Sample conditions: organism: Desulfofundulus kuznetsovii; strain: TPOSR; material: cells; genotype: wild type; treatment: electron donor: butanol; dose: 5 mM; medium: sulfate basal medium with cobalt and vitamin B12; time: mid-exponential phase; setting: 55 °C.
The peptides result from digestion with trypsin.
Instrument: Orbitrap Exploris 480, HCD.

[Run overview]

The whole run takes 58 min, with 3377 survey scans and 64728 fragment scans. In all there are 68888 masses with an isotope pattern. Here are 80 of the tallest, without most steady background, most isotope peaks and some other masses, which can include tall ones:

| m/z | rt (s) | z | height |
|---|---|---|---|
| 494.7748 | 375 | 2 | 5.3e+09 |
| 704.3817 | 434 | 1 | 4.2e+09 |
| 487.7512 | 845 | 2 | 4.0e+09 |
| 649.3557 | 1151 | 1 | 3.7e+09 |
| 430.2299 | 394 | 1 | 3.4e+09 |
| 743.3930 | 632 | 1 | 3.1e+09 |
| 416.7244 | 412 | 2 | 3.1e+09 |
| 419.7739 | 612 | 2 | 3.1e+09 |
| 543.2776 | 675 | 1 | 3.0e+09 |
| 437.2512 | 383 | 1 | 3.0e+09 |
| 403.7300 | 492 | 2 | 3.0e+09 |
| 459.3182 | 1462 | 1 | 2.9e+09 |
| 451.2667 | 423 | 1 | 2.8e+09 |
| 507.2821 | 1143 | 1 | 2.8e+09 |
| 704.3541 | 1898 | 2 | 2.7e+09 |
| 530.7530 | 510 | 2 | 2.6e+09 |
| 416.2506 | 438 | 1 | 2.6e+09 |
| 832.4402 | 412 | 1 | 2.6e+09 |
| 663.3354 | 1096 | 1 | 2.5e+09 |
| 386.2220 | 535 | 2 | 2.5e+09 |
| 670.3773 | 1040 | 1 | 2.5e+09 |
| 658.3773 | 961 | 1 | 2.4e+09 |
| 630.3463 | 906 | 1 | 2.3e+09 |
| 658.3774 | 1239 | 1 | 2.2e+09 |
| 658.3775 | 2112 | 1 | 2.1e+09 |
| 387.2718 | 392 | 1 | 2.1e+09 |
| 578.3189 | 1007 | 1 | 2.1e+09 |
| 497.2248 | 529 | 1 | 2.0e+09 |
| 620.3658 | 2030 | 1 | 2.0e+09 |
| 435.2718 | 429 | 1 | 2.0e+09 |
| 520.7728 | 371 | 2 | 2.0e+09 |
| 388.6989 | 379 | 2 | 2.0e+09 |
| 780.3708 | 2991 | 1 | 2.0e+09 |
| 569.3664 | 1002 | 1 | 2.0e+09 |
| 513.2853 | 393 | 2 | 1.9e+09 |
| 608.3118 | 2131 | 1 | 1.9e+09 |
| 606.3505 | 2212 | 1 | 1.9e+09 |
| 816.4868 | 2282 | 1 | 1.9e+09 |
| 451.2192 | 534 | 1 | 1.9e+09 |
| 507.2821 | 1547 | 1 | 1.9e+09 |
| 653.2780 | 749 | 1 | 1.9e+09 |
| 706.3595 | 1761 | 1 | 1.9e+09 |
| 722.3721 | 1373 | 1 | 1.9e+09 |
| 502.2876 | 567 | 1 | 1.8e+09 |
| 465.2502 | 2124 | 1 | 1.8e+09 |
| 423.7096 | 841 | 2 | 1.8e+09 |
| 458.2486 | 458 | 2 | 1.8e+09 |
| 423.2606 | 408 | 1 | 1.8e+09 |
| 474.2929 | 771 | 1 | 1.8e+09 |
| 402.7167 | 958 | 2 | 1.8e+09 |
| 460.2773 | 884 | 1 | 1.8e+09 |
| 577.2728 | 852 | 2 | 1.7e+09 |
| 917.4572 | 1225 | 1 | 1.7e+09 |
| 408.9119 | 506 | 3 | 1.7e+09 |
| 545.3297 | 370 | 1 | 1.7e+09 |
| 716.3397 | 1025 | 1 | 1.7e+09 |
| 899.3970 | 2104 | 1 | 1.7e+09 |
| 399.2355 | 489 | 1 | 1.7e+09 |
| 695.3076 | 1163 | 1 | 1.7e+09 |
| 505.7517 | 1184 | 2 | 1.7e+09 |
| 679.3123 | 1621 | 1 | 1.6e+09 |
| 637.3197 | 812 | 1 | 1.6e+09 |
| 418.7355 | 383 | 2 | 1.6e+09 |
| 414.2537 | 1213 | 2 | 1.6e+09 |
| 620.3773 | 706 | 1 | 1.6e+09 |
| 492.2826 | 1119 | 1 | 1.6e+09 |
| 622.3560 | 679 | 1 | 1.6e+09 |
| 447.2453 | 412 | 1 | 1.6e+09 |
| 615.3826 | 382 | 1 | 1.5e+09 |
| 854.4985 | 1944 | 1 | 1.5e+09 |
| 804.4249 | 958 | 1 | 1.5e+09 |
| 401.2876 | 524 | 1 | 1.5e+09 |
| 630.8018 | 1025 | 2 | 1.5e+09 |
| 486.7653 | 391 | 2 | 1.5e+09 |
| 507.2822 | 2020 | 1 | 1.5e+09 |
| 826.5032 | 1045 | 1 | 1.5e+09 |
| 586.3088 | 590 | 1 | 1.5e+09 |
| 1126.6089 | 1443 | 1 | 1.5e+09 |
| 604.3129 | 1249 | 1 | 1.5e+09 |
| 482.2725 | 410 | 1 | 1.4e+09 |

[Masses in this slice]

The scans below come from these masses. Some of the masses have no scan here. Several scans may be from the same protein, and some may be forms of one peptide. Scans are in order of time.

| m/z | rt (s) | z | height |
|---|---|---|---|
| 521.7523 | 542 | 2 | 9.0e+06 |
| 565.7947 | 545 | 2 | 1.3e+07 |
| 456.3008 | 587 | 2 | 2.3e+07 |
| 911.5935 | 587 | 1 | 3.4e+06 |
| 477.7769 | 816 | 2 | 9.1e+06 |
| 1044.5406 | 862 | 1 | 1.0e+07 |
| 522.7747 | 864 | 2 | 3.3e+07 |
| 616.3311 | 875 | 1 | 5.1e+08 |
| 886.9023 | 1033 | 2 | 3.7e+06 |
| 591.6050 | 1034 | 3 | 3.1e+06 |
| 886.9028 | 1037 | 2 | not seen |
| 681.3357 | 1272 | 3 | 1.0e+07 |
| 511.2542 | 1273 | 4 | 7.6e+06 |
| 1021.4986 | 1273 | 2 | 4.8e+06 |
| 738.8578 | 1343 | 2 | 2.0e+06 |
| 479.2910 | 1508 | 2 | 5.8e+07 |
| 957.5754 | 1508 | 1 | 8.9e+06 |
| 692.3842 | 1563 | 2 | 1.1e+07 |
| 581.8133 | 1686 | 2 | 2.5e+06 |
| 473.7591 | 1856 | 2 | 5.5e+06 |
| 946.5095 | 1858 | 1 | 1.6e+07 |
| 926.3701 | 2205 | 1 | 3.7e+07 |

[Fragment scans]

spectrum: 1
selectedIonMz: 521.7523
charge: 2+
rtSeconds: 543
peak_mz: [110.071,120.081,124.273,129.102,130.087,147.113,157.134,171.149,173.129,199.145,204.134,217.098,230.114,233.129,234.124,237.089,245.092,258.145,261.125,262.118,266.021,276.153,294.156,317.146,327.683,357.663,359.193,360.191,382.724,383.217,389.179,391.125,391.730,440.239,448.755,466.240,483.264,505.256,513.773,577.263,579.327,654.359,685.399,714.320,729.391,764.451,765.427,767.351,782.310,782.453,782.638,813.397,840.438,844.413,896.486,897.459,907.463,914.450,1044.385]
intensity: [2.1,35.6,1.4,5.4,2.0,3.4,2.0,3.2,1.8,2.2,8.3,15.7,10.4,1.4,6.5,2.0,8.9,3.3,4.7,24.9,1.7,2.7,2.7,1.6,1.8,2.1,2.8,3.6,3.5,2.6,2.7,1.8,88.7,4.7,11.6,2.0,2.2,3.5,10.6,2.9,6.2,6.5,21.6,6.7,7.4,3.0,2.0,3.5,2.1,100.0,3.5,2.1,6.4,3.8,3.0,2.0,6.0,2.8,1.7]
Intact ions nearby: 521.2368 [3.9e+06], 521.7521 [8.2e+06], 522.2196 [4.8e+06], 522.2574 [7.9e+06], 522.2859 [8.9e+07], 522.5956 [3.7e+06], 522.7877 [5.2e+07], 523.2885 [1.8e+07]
Fragment assignments: 147.113 is y1 +K | 276.153 is y2 +E | 577.263 is y4 +WD | 714.320 is y5 +H | 357.663 is y5^2 | 813.397 is y6 +V | 914.450 is y7 +T | 230.114 is b3 +GAT | 466.240 is b5 +VH | 767.351 is b7 +WD | 129.102 is y1-H2O | 130.087 is y1-NH3 | 258.145 is y2-H2O | 110.071 is Imm-H
Peptide: GATVHWDEK 85%; or something else 15%
Source protein: Copper amine oxidase N-terminal domain-containing protein (SAMN02745219_02176, A0A1M6I0Y8, Desulfofundulus thermosubterraneus)

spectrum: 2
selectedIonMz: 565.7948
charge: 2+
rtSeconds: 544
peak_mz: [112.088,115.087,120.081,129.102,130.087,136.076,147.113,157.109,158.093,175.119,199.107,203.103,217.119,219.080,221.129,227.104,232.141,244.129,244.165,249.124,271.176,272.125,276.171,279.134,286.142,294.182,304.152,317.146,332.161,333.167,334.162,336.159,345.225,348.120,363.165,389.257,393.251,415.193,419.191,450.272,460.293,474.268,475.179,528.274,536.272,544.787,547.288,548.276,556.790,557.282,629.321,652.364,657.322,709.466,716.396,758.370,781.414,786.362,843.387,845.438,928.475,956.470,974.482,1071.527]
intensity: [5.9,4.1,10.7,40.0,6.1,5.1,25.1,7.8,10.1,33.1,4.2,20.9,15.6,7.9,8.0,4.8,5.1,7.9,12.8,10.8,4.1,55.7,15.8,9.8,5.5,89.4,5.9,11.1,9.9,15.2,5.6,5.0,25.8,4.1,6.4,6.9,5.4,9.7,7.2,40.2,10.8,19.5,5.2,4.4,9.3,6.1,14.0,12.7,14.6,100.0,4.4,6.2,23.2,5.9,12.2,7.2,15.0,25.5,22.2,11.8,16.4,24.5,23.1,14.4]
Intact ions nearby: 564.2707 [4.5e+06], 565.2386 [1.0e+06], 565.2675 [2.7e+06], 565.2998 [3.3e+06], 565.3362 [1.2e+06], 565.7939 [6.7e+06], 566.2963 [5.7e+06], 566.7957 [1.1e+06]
Fragment assignments: 175.119 is y1 +R | 345.225 is y3 +GL | 474.268 is y4 +E | 716.396 is y6 +IE | 845.438 is y7 +E | 974.482 is y8 +E | 415.193 is b3 +REE | 528.274 is b4 +I | 657.322 is b5 +E | 786.362 is b6 +E | 843.387 is b7 +G | 956.470 is b8 +L | 157.109 is y1-H2O | 158.093 is y1-NH3 | 271.176 is y2-NH3 | 758.370 is a6 | 928.475 is a8 | 556.790 is precursor-H2O^2 | 557.282 is precursor-NH3^2 | 112.088 is Imm-R-NH3
Peptide: REEIEEGLR 99%
Source protein: Glycerol operon regulatory protein (SAMN02745219_01413, A0A1M6F9U2, Desulfofundulus thermosubterraneus)

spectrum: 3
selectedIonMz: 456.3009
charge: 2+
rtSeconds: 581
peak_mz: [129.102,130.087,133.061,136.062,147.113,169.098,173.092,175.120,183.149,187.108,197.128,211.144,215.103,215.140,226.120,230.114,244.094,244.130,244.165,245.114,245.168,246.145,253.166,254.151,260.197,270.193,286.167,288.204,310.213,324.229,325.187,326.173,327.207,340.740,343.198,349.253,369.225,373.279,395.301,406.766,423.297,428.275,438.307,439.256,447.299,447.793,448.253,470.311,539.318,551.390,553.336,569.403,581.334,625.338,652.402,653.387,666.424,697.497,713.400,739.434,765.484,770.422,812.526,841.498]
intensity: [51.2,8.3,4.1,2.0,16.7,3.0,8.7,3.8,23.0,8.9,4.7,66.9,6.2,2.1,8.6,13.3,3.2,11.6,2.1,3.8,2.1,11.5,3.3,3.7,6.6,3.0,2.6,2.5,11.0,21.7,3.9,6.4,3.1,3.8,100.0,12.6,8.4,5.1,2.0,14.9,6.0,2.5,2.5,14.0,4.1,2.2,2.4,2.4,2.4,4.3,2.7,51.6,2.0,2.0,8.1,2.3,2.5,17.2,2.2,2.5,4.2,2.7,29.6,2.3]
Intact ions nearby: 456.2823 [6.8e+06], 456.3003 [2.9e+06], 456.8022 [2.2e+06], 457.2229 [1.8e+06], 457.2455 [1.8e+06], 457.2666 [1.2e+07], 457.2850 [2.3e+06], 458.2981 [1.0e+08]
Fragment assignments: 147.113 is y1 +K | 260.197 is y2 +L | 373.279 is y3 +L | 569.403 is y5 +PV | 697.497 is y6 +K | 349.253 is y6^2 | 812.526 is y7 +D | 406.766 is y7^2 | 215.103 is b2 +VD | 343.198 is b3 +K | 539.318 is b5 +PV | 652.402 is b6 +L | 765.484 is b7 +L | 129.102 is y1-H2O | 130.087 is y1-NH3 | 340.740 is y6-NH3^2 | 325.187 is b3-H2O | 326.173 is b3-NH3 | 187.108 is a2 | 447.299 is precursor-H2O^2 | 197.128 is PV internal | 244.130 is DK internal | 310.213 is PVL internal | 423.297 is PVLL internal | 438.307 is KPVL internal
Peptide: VDKPVLLK 98%
Source protein: 3-deoxy-D-arabinoheptulosonate-7-phosphate synthase (SAMN02745219_02016, A0A1M6HH23, Desulfofundulus thermosubterraneus)

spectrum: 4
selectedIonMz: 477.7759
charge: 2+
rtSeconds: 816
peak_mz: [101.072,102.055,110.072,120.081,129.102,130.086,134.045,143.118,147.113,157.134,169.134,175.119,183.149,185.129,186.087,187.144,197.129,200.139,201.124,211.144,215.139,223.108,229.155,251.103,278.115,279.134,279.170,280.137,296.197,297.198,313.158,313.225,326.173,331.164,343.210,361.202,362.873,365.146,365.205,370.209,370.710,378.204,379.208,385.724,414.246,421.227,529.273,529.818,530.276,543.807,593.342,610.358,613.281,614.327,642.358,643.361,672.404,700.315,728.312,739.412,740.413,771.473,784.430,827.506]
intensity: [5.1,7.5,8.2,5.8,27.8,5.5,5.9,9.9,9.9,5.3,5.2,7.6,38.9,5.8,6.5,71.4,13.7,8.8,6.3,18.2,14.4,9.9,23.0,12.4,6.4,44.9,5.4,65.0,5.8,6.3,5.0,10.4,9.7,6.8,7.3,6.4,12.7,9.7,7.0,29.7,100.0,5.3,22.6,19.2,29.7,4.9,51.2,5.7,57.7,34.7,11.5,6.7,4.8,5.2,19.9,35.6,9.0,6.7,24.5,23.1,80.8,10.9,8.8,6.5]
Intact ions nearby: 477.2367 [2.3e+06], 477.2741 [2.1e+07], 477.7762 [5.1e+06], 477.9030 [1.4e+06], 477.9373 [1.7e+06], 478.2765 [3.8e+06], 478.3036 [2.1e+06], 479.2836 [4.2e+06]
Fragment assignments: 175.119 is y1 +R | 343.210 is y3 +PA | 414.246 is y4 +A | 529.273 is y5 +D | 642.358 is y6 +L | 739.412 is y7 +P | 370.209 is y7^2 | 215.139 is b2 +TL | 361.202 is y7-H2O^2 | 197.129 is b2-H2O | 187.144 is a2 | 326.173 is PLD internal | 370.710 is y7^2 iso1 | 530.276 is y5 iso1 | 643.361 is y6 iso1 | 740.413 is y7 iso1
Peptide: TLPLDAPAR with an M+1 precursor 99%
Source protein: Copper amine oxidase N-terminal domain-containing protein (SAMN02745219_02176, A0A1M6I0Y8, Desulfofundulus thermosubterraneus)

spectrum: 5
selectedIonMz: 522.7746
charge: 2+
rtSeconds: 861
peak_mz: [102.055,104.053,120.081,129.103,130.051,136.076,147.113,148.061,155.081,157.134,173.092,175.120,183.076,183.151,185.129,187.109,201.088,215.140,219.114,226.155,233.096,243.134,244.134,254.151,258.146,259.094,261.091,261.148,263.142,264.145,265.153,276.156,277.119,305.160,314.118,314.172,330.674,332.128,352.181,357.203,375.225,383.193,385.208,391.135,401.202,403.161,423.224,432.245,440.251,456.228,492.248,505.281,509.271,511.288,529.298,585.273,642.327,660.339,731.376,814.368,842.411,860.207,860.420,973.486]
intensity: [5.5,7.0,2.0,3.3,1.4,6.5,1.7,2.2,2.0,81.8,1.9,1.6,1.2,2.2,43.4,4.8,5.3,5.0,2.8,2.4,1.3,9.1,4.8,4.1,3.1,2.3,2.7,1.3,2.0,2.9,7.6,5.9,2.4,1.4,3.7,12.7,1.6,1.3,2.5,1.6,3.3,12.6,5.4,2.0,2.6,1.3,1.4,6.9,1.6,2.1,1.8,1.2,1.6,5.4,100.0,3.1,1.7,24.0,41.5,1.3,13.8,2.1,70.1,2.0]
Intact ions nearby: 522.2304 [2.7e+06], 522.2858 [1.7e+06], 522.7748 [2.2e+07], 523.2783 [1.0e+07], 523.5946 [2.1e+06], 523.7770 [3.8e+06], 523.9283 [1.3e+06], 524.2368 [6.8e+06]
Fragment assignments: 147.113 is y1 +K | 276.156 is y2 +E | 375.225 is y3 +V | 432.245 is y4 +G | 529.298 is y5 +P | 265.153 is y5^2 | 660.339 is y6 +M | 330.674 is y6^2 | 731.376 is y7 +A | 860.420 is y8 +E | 185.129 is b2 +AL | 314.172 is b3 +E | 385.208 is b4 +A | 129.103 is y1-H2O | 258.146 is y2-H2O | 511.288 is y5-H2O | 642.327 is y6-H2O | 842.411 is y8-H2O | 157.134 is a2 | 155.081 is PG internal | 173.092 is EA-CO internal | 183.076 is EA-H2O internal | 201.088 is EA internal | 215.140 is LE-CO internal | 243.134 is LE internal | 254.151 is PGV internal | 314.118 is EAM-H2O internal | 332.128 is EAM internal | 383.193 is PGVE internal | 102.055 is Imm-E | 104.053 is Imm-M
Peptide: ALEAMPGVEK 99%
Source protein: 3-deoxy-D-arabinoheptulosonate-7-phosphate synthase (SAMN02745219_02016, A0A1M6HH23, Desulfofundulus thermosubterraneus)

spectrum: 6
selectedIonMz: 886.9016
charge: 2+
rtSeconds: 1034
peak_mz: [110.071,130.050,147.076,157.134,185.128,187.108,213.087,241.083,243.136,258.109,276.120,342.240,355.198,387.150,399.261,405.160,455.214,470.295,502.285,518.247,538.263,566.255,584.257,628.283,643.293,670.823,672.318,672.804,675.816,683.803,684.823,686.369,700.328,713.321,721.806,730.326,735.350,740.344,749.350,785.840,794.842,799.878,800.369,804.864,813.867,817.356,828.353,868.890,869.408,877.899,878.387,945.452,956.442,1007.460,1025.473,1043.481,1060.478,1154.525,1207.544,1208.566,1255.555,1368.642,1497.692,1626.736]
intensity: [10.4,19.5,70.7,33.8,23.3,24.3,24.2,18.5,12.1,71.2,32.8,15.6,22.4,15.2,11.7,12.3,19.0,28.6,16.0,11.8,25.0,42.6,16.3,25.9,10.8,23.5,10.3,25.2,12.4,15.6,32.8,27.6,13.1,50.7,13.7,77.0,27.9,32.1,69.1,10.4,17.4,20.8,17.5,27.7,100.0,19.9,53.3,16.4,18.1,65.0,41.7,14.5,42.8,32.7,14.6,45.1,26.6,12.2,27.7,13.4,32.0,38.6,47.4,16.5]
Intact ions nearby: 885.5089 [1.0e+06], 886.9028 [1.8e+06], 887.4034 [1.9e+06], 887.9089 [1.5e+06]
Fragment assignments: 147.076 is y1 +Q | 276.120 is y2 +E | 405.160 is y3 +E | 518.247 is y4 +L | 730.326 is y6 +PD | 817.356 is y7 +S | 945.452 is y8 +K | 1060.478 is y9 +D | 1207.544 is y10 +F | 672.804 is y11^2 +H | 794.842 is y13^2 +ED | 185.128 is b2 +AI | 566.255 is b5 +EDH | 713.321 is b6 +F | 828.353 is b7 +D | 956.442 is b8 +K | 1043.481 is b9 +S | 1255.555 is b11 +PD | 628.283 is b11^2 | 1368.642 is b12 +L | 684.823 is b12^2 | 1497.692 is b13 +E | 749.350 is b13^2 | 1626.736 is b14 +E | 813.867 is b14^2 | 130.050 is y1-NH3 | 258.109 is y2-H2O | 387.150 is y3-H2O | 721.806 is y12-NH3^2 | 785.840 is y13-H2O^2 | 1025.473 is b9-H2O | 675.816 is b12-H2O^2 | 740.344 is b13-H2O^2 | 804.864 is b14-H2O^2 | 157.134 is a2 | 538.263 is a5 | 877.899 is precursor-H2O^2 | 878.387 is precursor-NH3^2 | 213.087 is PD internal | 243.136 is IE internal | 455.214 is PDLE internal | 584.257 is PDLEE internal | 110.071 is Imm-H
Peptide: AIEDHFDKSPDLEEQ 99%
Source protein: UTP--glucose-1-phosphate uridylyltransferase (SAMN02745219_02181, A0A1M6I1H1, Desulfofundulus thermosubterraneus)

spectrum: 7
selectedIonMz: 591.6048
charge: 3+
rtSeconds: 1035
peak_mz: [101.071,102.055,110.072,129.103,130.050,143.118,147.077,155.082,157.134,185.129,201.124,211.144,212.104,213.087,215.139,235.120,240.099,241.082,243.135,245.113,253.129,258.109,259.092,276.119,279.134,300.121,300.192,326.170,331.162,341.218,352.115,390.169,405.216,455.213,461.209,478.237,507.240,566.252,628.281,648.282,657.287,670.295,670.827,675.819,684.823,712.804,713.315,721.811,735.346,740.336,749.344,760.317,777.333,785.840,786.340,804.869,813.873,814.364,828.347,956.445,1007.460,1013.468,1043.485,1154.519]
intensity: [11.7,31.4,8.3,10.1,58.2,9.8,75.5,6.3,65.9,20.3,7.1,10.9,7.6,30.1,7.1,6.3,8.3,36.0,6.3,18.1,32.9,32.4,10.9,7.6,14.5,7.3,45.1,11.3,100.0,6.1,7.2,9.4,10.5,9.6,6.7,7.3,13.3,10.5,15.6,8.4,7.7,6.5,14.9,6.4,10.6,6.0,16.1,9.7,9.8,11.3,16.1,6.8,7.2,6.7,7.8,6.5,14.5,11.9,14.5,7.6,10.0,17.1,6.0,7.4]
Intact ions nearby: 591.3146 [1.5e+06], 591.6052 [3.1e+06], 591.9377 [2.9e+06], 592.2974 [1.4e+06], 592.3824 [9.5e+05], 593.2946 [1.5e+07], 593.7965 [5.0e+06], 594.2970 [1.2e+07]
The same neutral mass as scan 6, in a different charge state and at about the same time. The peaks in common include that scan's b8, b9, b11^2, b12^2, b13^2, b14^2, y1 and y2.
Fragment assignments: 147.077 is y1 +Q | 276.119 is y2 +E | 185.129 is b2 +AI | 566.252 is b5 +EDH | 713.315 is b6 +F | 828.347 is b7 +D | 956.445 is b8 +K | 1043.485 is b9 +S | 628.281 is b11^2 +PD | 684.823 is b12^2 +L | 749.344 is b13^2 +E | 813.873 is b14^2 +E | 130.050 is y1-NH3 | 258.109 is y2-H2O | 259.092 is y2-NH3 | 721.811 is y12-NH3^2 | 785.840 is y13-H2O^2 | 786.340 is y13-NH3^2 | 675.819 is b12-H2O^2 | 740.336 is b13-H2O^2 | 804.869 is b14-H2O^2 | 157.134 is a2 | 213.087 is PD internal | 215.139 is IE-CO internal | 243.135 is IE internal | 300.121 is SPD internal | 326.170 is PDL internal | 331.162 is DKS internal | 455.213 is PDLE internal | 101.071 is Imm-Q | 102.055 is Imm-E | 110.072 is Imm-H
Peptide: AIEDHFDKSPDLEEQ 99%
Source protein: UTP--glucose-1-phosphate uridylyltransferase (SAMN02745219_02181, A0A1M6I1H1, Desulfofundulus thermosubterraneus)

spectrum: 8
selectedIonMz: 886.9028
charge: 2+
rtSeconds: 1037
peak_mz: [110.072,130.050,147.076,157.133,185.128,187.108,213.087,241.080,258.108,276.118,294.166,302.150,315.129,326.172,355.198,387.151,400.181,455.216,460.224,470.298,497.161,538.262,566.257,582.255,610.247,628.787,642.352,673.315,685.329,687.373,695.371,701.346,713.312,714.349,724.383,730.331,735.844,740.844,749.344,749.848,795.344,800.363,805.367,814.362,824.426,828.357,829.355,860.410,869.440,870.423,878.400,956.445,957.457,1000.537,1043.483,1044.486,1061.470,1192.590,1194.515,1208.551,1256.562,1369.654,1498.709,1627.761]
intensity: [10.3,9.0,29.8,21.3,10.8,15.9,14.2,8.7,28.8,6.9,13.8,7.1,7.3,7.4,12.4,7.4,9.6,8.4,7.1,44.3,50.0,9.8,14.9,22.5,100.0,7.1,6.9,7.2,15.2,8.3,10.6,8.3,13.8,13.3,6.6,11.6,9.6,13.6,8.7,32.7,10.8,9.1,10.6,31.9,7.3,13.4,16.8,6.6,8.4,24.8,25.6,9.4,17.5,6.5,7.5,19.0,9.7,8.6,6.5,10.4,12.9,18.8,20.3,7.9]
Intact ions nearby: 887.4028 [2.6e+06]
Same neutral mass as scan 7, at another charge and at about the same time. Shared peaks include scan 7's b2, b5, b7, b8, b9, b13^2, y1 and y2.
Fragment assignments: 147.076 is y1 +Q | 276.118 is y2 +E | 730.331 is y6 | 185.128 is b2 +AI | 566.257 is b5 +EDH | 828.357 is b7 +FD | 956.445 is b8 +K | 1043.483 is b9 +S | 749.344 is b13^2 | 130.050 is y1-NH3 | 258.108 is y2-H2O | 387.151 is y3-H2O | 157.133 is a2 | 538.262 is a5 | 326.172 is PDL internal | 455.216 is PDLE internal | 110.072 is Imm-H
Peptide: AIEDHFDKSPDLEEQ 99%
Source protein: UTP--glucose-1-phosphate uridylyltransferase (SAMN02745219_02181, A0A1M6I1H1, Desulfofundulus thermosubterraneus)

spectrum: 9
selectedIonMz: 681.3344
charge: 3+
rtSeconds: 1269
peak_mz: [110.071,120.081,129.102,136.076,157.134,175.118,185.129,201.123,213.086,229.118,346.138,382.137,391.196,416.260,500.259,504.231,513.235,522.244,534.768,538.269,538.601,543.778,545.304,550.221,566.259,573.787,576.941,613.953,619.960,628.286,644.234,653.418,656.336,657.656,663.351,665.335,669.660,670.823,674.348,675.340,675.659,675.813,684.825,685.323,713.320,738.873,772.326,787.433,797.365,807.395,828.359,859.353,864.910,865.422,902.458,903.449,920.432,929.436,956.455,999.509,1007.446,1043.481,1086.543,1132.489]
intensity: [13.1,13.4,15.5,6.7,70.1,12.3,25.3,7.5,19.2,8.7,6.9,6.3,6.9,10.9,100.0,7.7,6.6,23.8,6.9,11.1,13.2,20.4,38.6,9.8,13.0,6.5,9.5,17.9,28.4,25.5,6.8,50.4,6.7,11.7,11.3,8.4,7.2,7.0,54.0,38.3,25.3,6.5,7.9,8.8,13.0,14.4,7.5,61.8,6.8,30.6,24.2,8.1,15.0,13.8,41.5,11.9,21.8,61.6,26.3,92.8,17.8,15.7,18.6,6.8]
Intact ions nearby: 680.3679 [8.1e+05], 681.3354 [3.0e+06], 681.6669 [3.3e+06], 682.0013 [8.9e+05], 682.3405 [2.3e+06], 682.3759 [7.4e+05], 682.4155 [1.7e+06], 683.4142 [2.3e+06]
Against scan 7, the neutral mass is about 269.19 Da heavier. The peaks in common include scan 7's b2, b5, b6, b7, b8, b9, b11^2 and b12^2. Shifted by that mass: scan 7's y1 to 416.260 (y3 here), y2 to 545.304 (y4 here).
Fragment assignments: 175.118 is y1 +R | 416.260 is y3 +QL | 545.304 is y4 +E | 674.348 is y5 +E | 787.433 is y6 +L | 902.458 is y7 +D | 999.509 is y8 +P | 500.259 is y8^2 | 1086.543 is y9 +S | 543.778 is y9^2 | 665.335 is y11^2 +DK | 738.873 is y12^2 +F | 807.395 is y13^2 +H | 864.910 is y14^2 +D | 576.941 is y14^3 | 929.436 is y15^2 +E | 619.960 is y15^3 | 657.656 is y16^3 +I | 185.129 is b2 +AI | 566.259 is b5 +EDH | 713.320 is b6 +F | 828.359 is b7 +D | 956.455 is b8 +K | 1043.481 is b9 +S | 522.244 is b9^2 | 628.286 is b11^2 +PD | 684.825 is b12^2 +L | 656.336 is y5-H2O | 534.768 is y9-H2O^2 | 920.432 is y15-H2O^2 | 513.235 is b9-H2O^2 | 675.813 is b12-H2O^2 | 157.134 is a2 | 675.340 is precursor-H2O^3 | 675.659 is precursor-NH3^3 | 201.123 is DL-CO internal | 213.086 is PD internal | 229.118 is DL internal | 382.137 is EDH internal | 391.196 is FDK internal | 110.071 is Imm-H | 120.081 is Imm-F | 685.323 is b12^2 iso1
Peptide: AIEDHFDKSPDLEEQLR 99%
Source protein: UTP--glucose-1-phosphate uridylyltransferase (SAMN02745219_02181, A0A1M6I1H1, Desulfofundulus thermosubterraneus)

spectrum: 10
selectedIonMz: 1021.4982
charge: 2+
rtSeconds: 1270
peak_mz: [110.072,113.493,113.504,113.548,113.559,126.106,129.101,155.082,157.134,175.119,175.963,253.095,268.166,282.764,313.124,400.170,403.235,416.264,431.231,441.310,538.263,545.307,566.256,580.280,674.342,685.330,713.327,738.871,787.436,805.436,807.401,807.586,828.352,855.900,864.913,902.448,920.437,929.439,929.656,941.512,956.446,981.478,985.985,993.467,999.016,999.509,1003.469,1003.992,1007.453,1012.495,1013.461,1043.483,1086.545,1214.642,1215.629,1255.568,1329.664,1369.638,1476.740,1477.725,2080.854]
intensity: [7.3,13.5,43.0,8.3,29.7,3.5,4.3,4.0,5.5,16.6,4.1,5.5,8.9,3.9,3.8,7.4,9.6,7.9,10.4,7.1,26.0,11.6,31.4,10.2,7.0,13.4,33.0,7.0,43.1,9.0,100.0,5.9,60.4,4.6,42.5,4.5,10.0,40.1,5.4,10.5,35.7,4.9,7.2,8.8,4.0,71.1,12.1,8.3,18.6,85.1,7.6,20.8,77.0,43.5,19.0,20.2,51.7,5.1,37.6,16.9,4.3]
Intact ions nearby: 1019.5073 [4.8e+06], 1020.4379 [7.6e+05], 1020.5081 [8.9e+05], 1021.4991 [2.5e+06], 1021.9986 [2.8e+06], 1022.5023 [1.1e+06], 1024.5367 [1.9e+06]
Same neutral mass as scan 9, in a different charge state and at about the same time. Shared peaks include that scan's y6, y7, y8, y9, y12^2, y13^2, y14^2 and y15^2.
Fragment assignments: 175.119 is y1 +R | 416.264 is y3 +QL | 545.307 is y4 +E | 674.342 is y5 +E | 787.436 is y6 +L | 902.448 is y7 +D | 999.509 is y8 +P | 1086.545 is y9 +S | 1214.642 is y10 +K | 1329.664 is y11 +D | 1476.740 is y12 +F | 738.871 is y12^2 | 807.401 is y13^2 +H | 864.913 is y14^2 +D | 929.439 is y15^2 +E | 985.985 is y16^2 +I | 566.256 is b5 | 713.327 is b6 +F | 828.352 is b7 +D | 956.446 is b8 +K | 1043.483 is b9 +S | 1255.568 is b11 +PD | 855.900 is y14-H2O^2 | 920.437 is y15-H2O^2 | 157.134 is a2 | 538.263 is a5 | 685.330 is a6 | 1012.495 is precursor-H2O^2 | 253.095 is DH internal | 110.072 is Imm-H
Peptide: AIEDHFDKSPDLEEQLR 99%
Source protein: UTP--glucose-1-phosphate uridylyltransferase (SAMN02745219_02181, A0A1M6I1H1, Desulfofundulus thermosubterraneus)

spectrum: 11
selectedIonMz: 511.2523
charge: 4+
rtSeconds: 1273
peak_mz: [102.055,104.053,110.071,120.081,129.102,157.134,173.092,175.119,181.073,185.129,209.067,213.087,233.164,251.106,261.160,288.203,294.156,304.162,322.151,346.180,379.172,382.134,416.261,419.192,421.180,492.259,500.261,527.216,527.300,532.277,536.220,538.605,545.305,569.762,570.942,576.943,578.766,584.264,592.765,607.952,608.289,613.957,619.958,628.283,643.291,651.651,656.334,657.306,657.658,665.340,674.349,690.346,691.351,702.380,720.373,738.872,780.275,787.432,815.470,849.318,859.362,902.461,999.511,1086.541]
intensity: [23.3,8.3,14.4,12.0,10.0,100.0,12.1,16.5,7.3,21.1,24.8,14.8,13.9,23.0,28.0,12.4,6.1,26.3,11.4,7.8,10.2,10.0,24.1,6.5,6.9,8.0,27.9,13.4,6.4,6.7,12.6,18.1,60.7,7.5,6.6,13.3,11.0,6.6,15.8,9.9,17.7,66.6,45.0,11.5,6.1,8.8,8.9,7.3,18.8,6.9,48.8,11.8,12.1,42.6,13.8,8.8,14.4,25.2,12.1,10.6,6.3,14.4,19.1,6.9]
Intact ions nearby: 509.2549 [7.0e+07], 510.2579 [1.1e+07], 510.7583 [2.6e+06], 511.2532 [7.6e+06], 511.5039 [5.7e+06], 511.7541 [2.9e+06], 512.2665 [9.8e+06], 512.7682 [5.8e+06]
The same neutral mass as scan 9, at another charge and at about the same time. Recurring here: scan 9's y8, y8^2, y9, y11^2, y12^2, y14^3, y15^3 and y16^3.
Fragment assignments: 175.119 is y1 +R | 288.203 is y2 +L | 416.261 is y3 +Q | 545.305 is y4 +E | 674.349 is y5 +E | 787.432 is y6 +L | 902.461 is y7 +D | 999.511 is y8 +P | 500.261 is y8^2 | 1086.541 is y9 +S | 665.340 is y11^2 +DK | 738.872 is y12^2 +F | 538.605 is y13^3 +H | 576.943 is y14^3 +D | 619.958 is y15^3 +E | 657.658 is y16^3 +I | 185.129 is b2 +AI | 628.283 is b11^2 | 419.192 is b11^3 | 527.300 is y4-H2O | 656.334 is y5-H2O | 157.134 is a2 | 213.087 is PD internal | 382.134 is EDH internal | 102.055 is Imm-E | 110.071 is Imm-H | 120.081 is Imm-F
Peptide: AIEDHFDKSPDLEEQLR 99%
Source protein: UTP--glucose-1-phosphate uridylyltransferase (SAMN02745219_02181, A0A1M6I1H1, Desulfofundulus thermosubterraneus)

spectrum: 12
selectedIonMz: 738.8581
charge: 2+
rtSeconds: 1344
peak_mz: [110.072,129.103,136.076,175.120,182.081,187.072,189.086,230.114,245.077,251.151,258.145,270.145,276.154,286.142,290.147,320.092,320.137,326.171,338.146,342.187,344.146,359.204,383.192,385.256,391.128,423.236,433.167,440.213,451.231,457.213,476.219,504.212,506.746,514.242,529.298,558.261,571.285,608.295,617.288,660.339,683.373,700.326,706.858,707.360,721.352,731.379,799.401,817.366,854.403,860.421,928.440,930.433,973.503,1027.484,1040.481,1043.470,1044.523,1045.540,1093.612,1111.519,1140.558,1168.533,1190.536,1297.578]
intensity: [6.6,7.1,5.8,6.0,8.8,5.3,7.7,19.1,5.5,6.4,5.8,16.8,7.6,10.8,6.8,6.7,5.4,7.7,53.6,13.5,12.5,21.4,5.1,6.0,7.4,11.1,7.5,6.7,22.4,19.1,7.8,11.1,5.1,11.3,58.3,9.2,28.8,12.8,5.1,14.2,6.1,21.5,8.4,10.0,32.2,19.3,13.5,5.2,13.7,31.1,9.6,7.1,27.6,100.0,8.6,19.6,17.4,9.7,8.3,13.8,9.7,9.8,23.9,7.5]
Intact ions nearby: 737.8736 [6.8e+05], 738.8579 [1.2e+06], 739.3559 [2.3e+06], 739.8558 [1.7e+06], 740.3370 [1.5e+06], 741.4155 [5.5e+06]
Relative to scan 5, this peptide measures about 432.17 Da heavier. Shared peaks include that scan's y2, y5, y6, y7 and y8. Shifted by that mass: scan 5's b2 to 617.288 (b6 here), b4 to 817.366 (b8 here).
Fragment assignments: 276.154 is y2 +EK | 529.298 is y5 +PGV | 660.339 is y6 +M | 731.379 is y7 +A | 860.421 is y8 +E | 973.503 is y9 +L | 1044.523 is y10 +A | 286.142 is b3 +LGD | 433.167 is b4 +M(ox) | 504.212 is b5 +A | 617.288 is b6 +L | 817.366 is b8 +EA | 129.103 is y1-H2O | 440.213 is b5-CH4SO | 258.145 is a3 | 476.219 is a5 | 706.858 is precursor-CH4SO^2 | 320.092 is GDM(ox) internal | 383.192 is PGVE internal | 391.128 is GDM(ox)A internal | 707.360 is precursor-CH4SO^2 iso1
Peptide: LGDM(ox)ALEAMPGVEK 99%
Source protein: 3-deoxy-D-arabinoheptulosonate-7-phosphate synthase (SAMN02745219_02016, A0A1M6HH23, Desulfofundulus thermosubterraneus)

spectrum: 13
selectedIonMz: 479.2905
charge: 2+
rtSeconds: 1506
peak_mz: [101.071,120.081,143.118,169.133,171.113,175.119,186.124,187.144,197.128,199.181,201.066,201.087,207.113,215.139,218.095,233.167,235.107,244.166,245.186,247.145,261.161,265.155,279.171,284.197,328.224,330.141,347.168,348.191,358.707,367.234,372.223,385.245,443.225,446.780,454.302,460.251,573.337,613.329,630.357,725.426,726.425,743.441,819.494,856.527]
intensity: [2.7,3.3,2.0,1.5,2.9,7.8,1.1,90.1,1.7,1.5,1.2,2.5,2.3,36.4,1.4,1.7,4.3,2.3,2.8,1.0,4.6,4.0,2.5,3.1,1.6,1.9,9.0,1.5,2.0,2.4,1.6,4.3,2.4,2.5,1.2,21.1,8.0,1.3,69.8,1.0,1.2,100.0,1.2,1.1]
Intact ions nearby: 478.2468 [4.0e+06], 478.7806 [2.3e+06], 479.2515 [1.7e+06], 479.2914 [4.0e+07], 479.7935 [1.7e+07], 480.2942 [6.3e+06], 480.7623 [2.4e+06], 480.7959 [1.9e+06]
Fragment assignments: 175.119 is y1 +R | 347.168 is y3 +GD | 460.251 is y4 +I | 573.337 is y5 +I | 630.357 is y6 +G | 743.441 is y7 +I | 372.223 is y7^2 | 856.527 is y8 +I | 215.139 is b2 +TI | 328.224 is b3 +I | 385.245 is b4 +G | 330.141 is y3-NH3 | 443.225 is y4-NH3 | 613.329 is y6-NH3 | 725.426 is y7-H2O | 197.128 is b2-H2O | 367.234 is b4-H2O | 187.144 is a2 | 143.118 is IG-CO internal | 171.113 is IG internal | 284.197 is IIG internal
Peptide: TIIGIIGDR 99%
Source protein: 3-deoxy-D-arabinoheptulosonate-7-phosphate synthase (SAMN02745219_02016, A0A1M6HH23, Desulfofundulus thermosubterraneus)

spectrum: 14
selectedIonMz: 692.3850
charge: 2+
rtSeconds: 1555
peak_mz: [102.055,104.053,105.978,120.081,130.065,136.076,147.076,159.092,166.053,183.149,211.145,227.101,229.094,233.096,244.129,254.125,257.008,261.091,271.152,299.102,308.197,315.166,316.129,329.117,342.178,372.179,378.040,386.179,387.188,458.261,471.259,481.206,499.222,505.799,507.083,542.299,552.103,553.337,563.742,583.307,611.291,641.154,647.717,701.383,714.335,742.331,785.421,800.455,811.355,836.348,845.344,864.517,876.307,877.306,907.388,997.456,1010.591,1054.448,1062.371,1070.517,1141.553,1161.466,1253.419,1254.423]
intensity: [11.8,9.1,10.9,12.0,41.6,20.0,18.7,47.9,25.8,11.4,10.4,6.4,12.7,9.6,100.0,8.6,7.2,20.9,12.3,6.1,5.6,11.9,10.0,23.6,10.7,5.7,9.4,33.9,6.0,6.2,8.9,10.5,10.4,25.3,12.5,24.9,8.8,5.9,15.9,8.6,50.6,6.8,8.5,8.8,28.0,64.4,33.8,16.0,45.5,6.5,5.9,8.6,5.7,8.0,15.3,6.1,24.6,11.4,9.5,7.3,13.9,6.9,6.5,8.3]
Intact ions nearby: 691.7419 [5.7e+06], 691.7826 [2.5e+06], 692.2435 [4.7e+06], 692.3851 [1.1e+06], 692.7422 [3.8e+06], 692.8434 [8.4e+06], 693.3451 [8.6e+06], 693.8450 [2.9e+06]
Fragment assignments: 147.076 is y1 +Q | 458.261 is y4 +PTI | 701.383 is y6 +DK | 800.455 is y7 +V | 1010.591 is y9 +PI | 505.799 is y9^2 | 261.091 is b2 +EM | 553.337 is y10-H2O^2 | 102.055 is a1 | 233.096 is a2 | 104.053 is Imm-M
Peptide: EMLPIVDKPTIQ 75%; or something else 25%
Source protein: UTP--glucose-1-phosphate uridylyltransferase (SAMN02745219_02181, A0A1M6I1H1, Desulfofundulus thermosubterraneus), if the peptide is right

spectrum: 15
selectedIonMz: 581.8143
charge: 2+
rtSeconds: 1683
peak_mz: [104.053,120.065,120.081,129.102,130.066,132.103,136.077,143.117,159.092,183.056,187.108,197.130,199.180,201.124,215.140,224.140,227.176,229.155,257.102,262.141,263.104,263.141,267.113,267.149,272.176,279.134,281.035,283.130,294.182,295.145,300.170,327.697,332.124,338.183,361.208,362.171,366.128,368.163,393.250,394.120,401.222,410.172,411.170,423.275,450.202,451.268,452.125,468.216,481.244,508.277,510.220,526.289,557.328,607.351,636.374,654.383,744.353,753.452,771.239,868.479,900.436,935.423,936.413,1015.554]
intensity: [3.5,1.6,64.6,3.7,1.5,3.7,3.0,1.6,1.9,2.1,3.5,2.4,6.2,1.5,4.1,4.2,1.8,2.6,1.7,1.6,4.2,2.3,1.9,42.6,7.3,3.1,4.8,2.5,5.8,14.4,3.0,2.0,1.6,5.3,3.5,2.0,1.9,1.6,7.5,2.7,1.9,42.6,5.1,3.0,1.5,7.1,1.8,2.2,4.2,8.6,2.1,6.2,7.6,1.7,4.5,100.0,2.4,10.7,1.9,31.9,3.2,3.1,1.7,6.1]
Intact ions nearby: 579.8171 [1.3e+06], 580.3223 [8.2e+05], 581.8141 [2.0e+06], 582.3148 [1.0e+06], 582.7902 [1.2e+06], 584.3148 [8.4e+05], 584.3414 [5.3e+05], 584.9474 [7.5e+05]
Fragment assignments: 262.141 is y2 +DK | 361.208 is y3 +V | 557.328 is y5 +PV | 654.383 is y6 +P | 327.697 is y6^2 | 753.452 is y7 +V | 868.479 is y8 +D | 1015.554 is y9 +F | 508.277 is y9^2 | 295.145 is b2 +FF | 410.172 is b3 +D | 129.102 is y1-H2O | 636.374 is y6-H2O | 267.149 is a2 | 197.130 is VP internal | 263.104 is FD internal | 294.182 is VPP internal | 362.171 is FDV internal | 393.250 is VPPV internal | 120.081 is Imm-F
Peptide: FFDVPPVVDK 99%
Source protein: Copper amine oxidase N-terminal domain-containing protein (SAMN02745219_02176, A0A1M6I0Y8, Desulfofundulus thermosubterraneus)

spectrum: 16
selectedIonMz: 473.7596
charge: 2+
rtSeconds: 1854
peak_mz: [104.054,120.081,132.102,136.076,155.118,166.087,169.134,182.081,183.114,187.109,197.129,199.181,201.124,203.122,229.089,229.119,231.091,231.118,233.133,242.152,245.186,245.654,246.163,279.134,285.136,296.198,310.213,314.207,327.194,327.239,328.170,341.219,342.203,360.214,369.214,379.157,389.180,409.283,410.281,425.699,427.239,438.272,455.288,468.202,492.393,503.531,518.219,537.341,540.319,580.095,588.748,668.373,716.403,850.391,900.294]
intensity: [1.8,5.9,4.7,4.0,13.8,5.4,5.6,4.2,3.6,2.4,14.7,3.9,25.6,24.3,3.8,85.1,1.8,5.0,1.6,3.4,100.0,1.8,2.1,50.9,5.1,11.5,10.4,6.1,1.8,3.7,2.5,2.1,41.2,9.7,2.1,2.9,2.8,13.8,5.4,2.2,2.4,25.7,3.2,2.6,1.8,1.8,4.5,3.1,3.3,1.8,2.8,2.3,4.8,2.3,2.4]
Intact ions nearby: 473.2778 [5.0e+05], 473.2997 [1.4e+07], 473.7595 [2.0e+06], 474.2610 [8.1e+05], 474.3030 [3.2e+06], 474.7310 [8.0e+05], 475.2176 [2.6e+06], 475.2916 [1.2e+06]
Fragment assignments: 182.081 is y1 +Y | 279.134 is y2 +P | 716.403 is y6 | 231.118 is b2 +VM | 328.170 is b3 +P | 427.239 is b4 +V | 540.319 is b5 +L | 668.373 is b6 +Q | 389.180 is y3-H2O | 203.122 is a2 | 104.054 is Imm-M | 136.076 is Imm-Y
Peptide: VMPVLQPY 99%
Source protein: 3-deoxy-D-arabinoheptulosonate-7-phosphate synthase (SAMN02745219_02016, A0A1M6HH23, Desulfofundulus thermosubterraneus)

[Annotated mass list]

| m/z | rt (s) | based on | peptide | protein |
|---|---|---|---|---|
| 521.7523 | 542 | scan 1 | GATVHWDEK | Copper amine oxidase N-terminal domain-containing protein (A0A1M6I0Y8) |
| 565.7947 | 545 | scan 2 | REEIEEGLR | Glycerol operon regulatory protein (A0A1M6F9U2) |
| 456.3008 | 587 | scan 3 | VDKPVLLK | 3-deoxy-D-arabinoheptulosonate-7-phosphate synthase (A0A1M6HH23) |
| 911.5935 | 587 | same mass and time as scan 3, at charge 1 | VDKPVLLK | 3-deoxy-D-arabinoheptulosonate-7-phosphate synthase (A0A1M6HH23) |
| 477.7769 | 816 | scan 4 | TLPLDAPAR with an M+1 precursor | Copper amine oxidase N-terminal domain-containing protein (A0A1M6I0Y8) |
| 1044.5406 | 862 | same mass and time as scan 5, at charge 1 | ALEAMPGVEK | 3-deoxy-D-arabinoheptulosonate-7-phosphate synthase (A0A1M6HH23) |
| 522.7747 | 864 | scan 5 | ALEAMPGVEK | 3-deoxy-D-arabinoheptulosonate-7-phosphate synthase (A0A1M6HH23) |
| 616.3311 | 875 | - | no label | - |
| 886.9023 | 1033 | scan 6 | AIEDHFDKSPDLEEQ | UTP--glucose-1-phosphate uridylyltransferase (A0A1M6I1H1) |
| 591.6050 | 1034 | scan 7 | AIEDHFDKSPDLEEQ | UTP--glucose-1-phosphate uridylyltransferase (A0A1M6I1H1) |
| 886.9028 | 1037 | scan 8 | AIEDHFDKSPDLEEQ | UTP--glucose-1-phosphate uridylyltransferase (A0A1M6I1H1) |
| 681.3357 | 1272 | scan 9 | AIEDHFDKSPDLEEQLR | UTP--glucose-1-phosphate uridylyltransferase (A0A1M6I1H1) |
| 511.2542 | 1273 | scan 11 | AIEDHFDKSPDLEEQLR | UTP--glucose-1-phosphate uridylyltransferase (A0A1M6I1H1) |
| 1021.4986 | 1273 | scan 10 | AIEDHFDKSPDLEEQLR | UTP--glucose-1-phosphate uridylyltransferase (A0A1M6I1H1) |
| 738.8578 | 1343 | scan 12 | LGDM(ox)ALEAMPGVEK | 3-deoxy-D-arabinoheptulosonate-7-phosphate synthase (A0A1M6HH23) |
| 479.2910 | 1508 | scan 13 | TIIGIIGDR | 3-deoxy-D-arabinoheptulosonate-7-phosphate synthase (A0A1M6HH23) |
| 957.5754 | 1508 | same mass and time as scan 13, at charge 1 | TIIGIIGDR | 3-deoxy-D-arabinoheptulosonate-7-phosphate synthase (A0A1M6HH23) |
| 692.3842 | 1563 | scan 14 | EMLPIVDKPTIQ (uncertain) | UTP--glucose-1-phosphate uridylyltransferase (A0A1M6I1H1), if the peptide is right |
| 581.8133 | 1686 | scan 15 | FFDVPPVVDK | Copper amine oxidase N-terminal domain-containing protein (A0A1M6I0Y8) |
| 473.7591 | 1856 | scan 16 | VMPVLQPY | 3-deoxy-D-arabinoheptulosonate-7-phosphate synthase (A0A1M6HH23) |
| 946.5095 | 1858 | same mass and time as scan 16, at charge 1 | VMPVLQPY | 3-deoxy-D-arabinoheptulosonate-7-phosphate synthase (A0A1M6HH23) |
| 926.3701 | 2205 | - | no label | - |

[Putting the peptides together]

- Scans 1, 4 and 15: 3 peptides of Copper amine oxidase N-terminal domain-containing protein (SAMN02745219_02176, A0A1M6I0Y8, Desulfofundulus thermosubterraneus). These scans cover residues 414-423, 438-446 and 474-482 of its 520 residues.
- Scans 3, 5, 12, 13 and 16: 5 peptides of 3-deoxy-D-arabinoheptulosonate-7-phosphate synthase (SAMN02745219_02016, A0A1M6HH23, Desulfofundulus thermosubterraneus). These scans cover residues 37-45, 48-69 and 200-207 of its 344 residues.
- Scans 6, 7, 8, 9, 10 and 11: 2 peptides of UTP--glucose-1-phosphate uridylyltransferase (SAMN02745219_02181, A0A1M6I1H1, Desulfofundulus thermosubterraneus). These scans cover residues 62-78 of its 289 residues. Scan 14 may belong here too.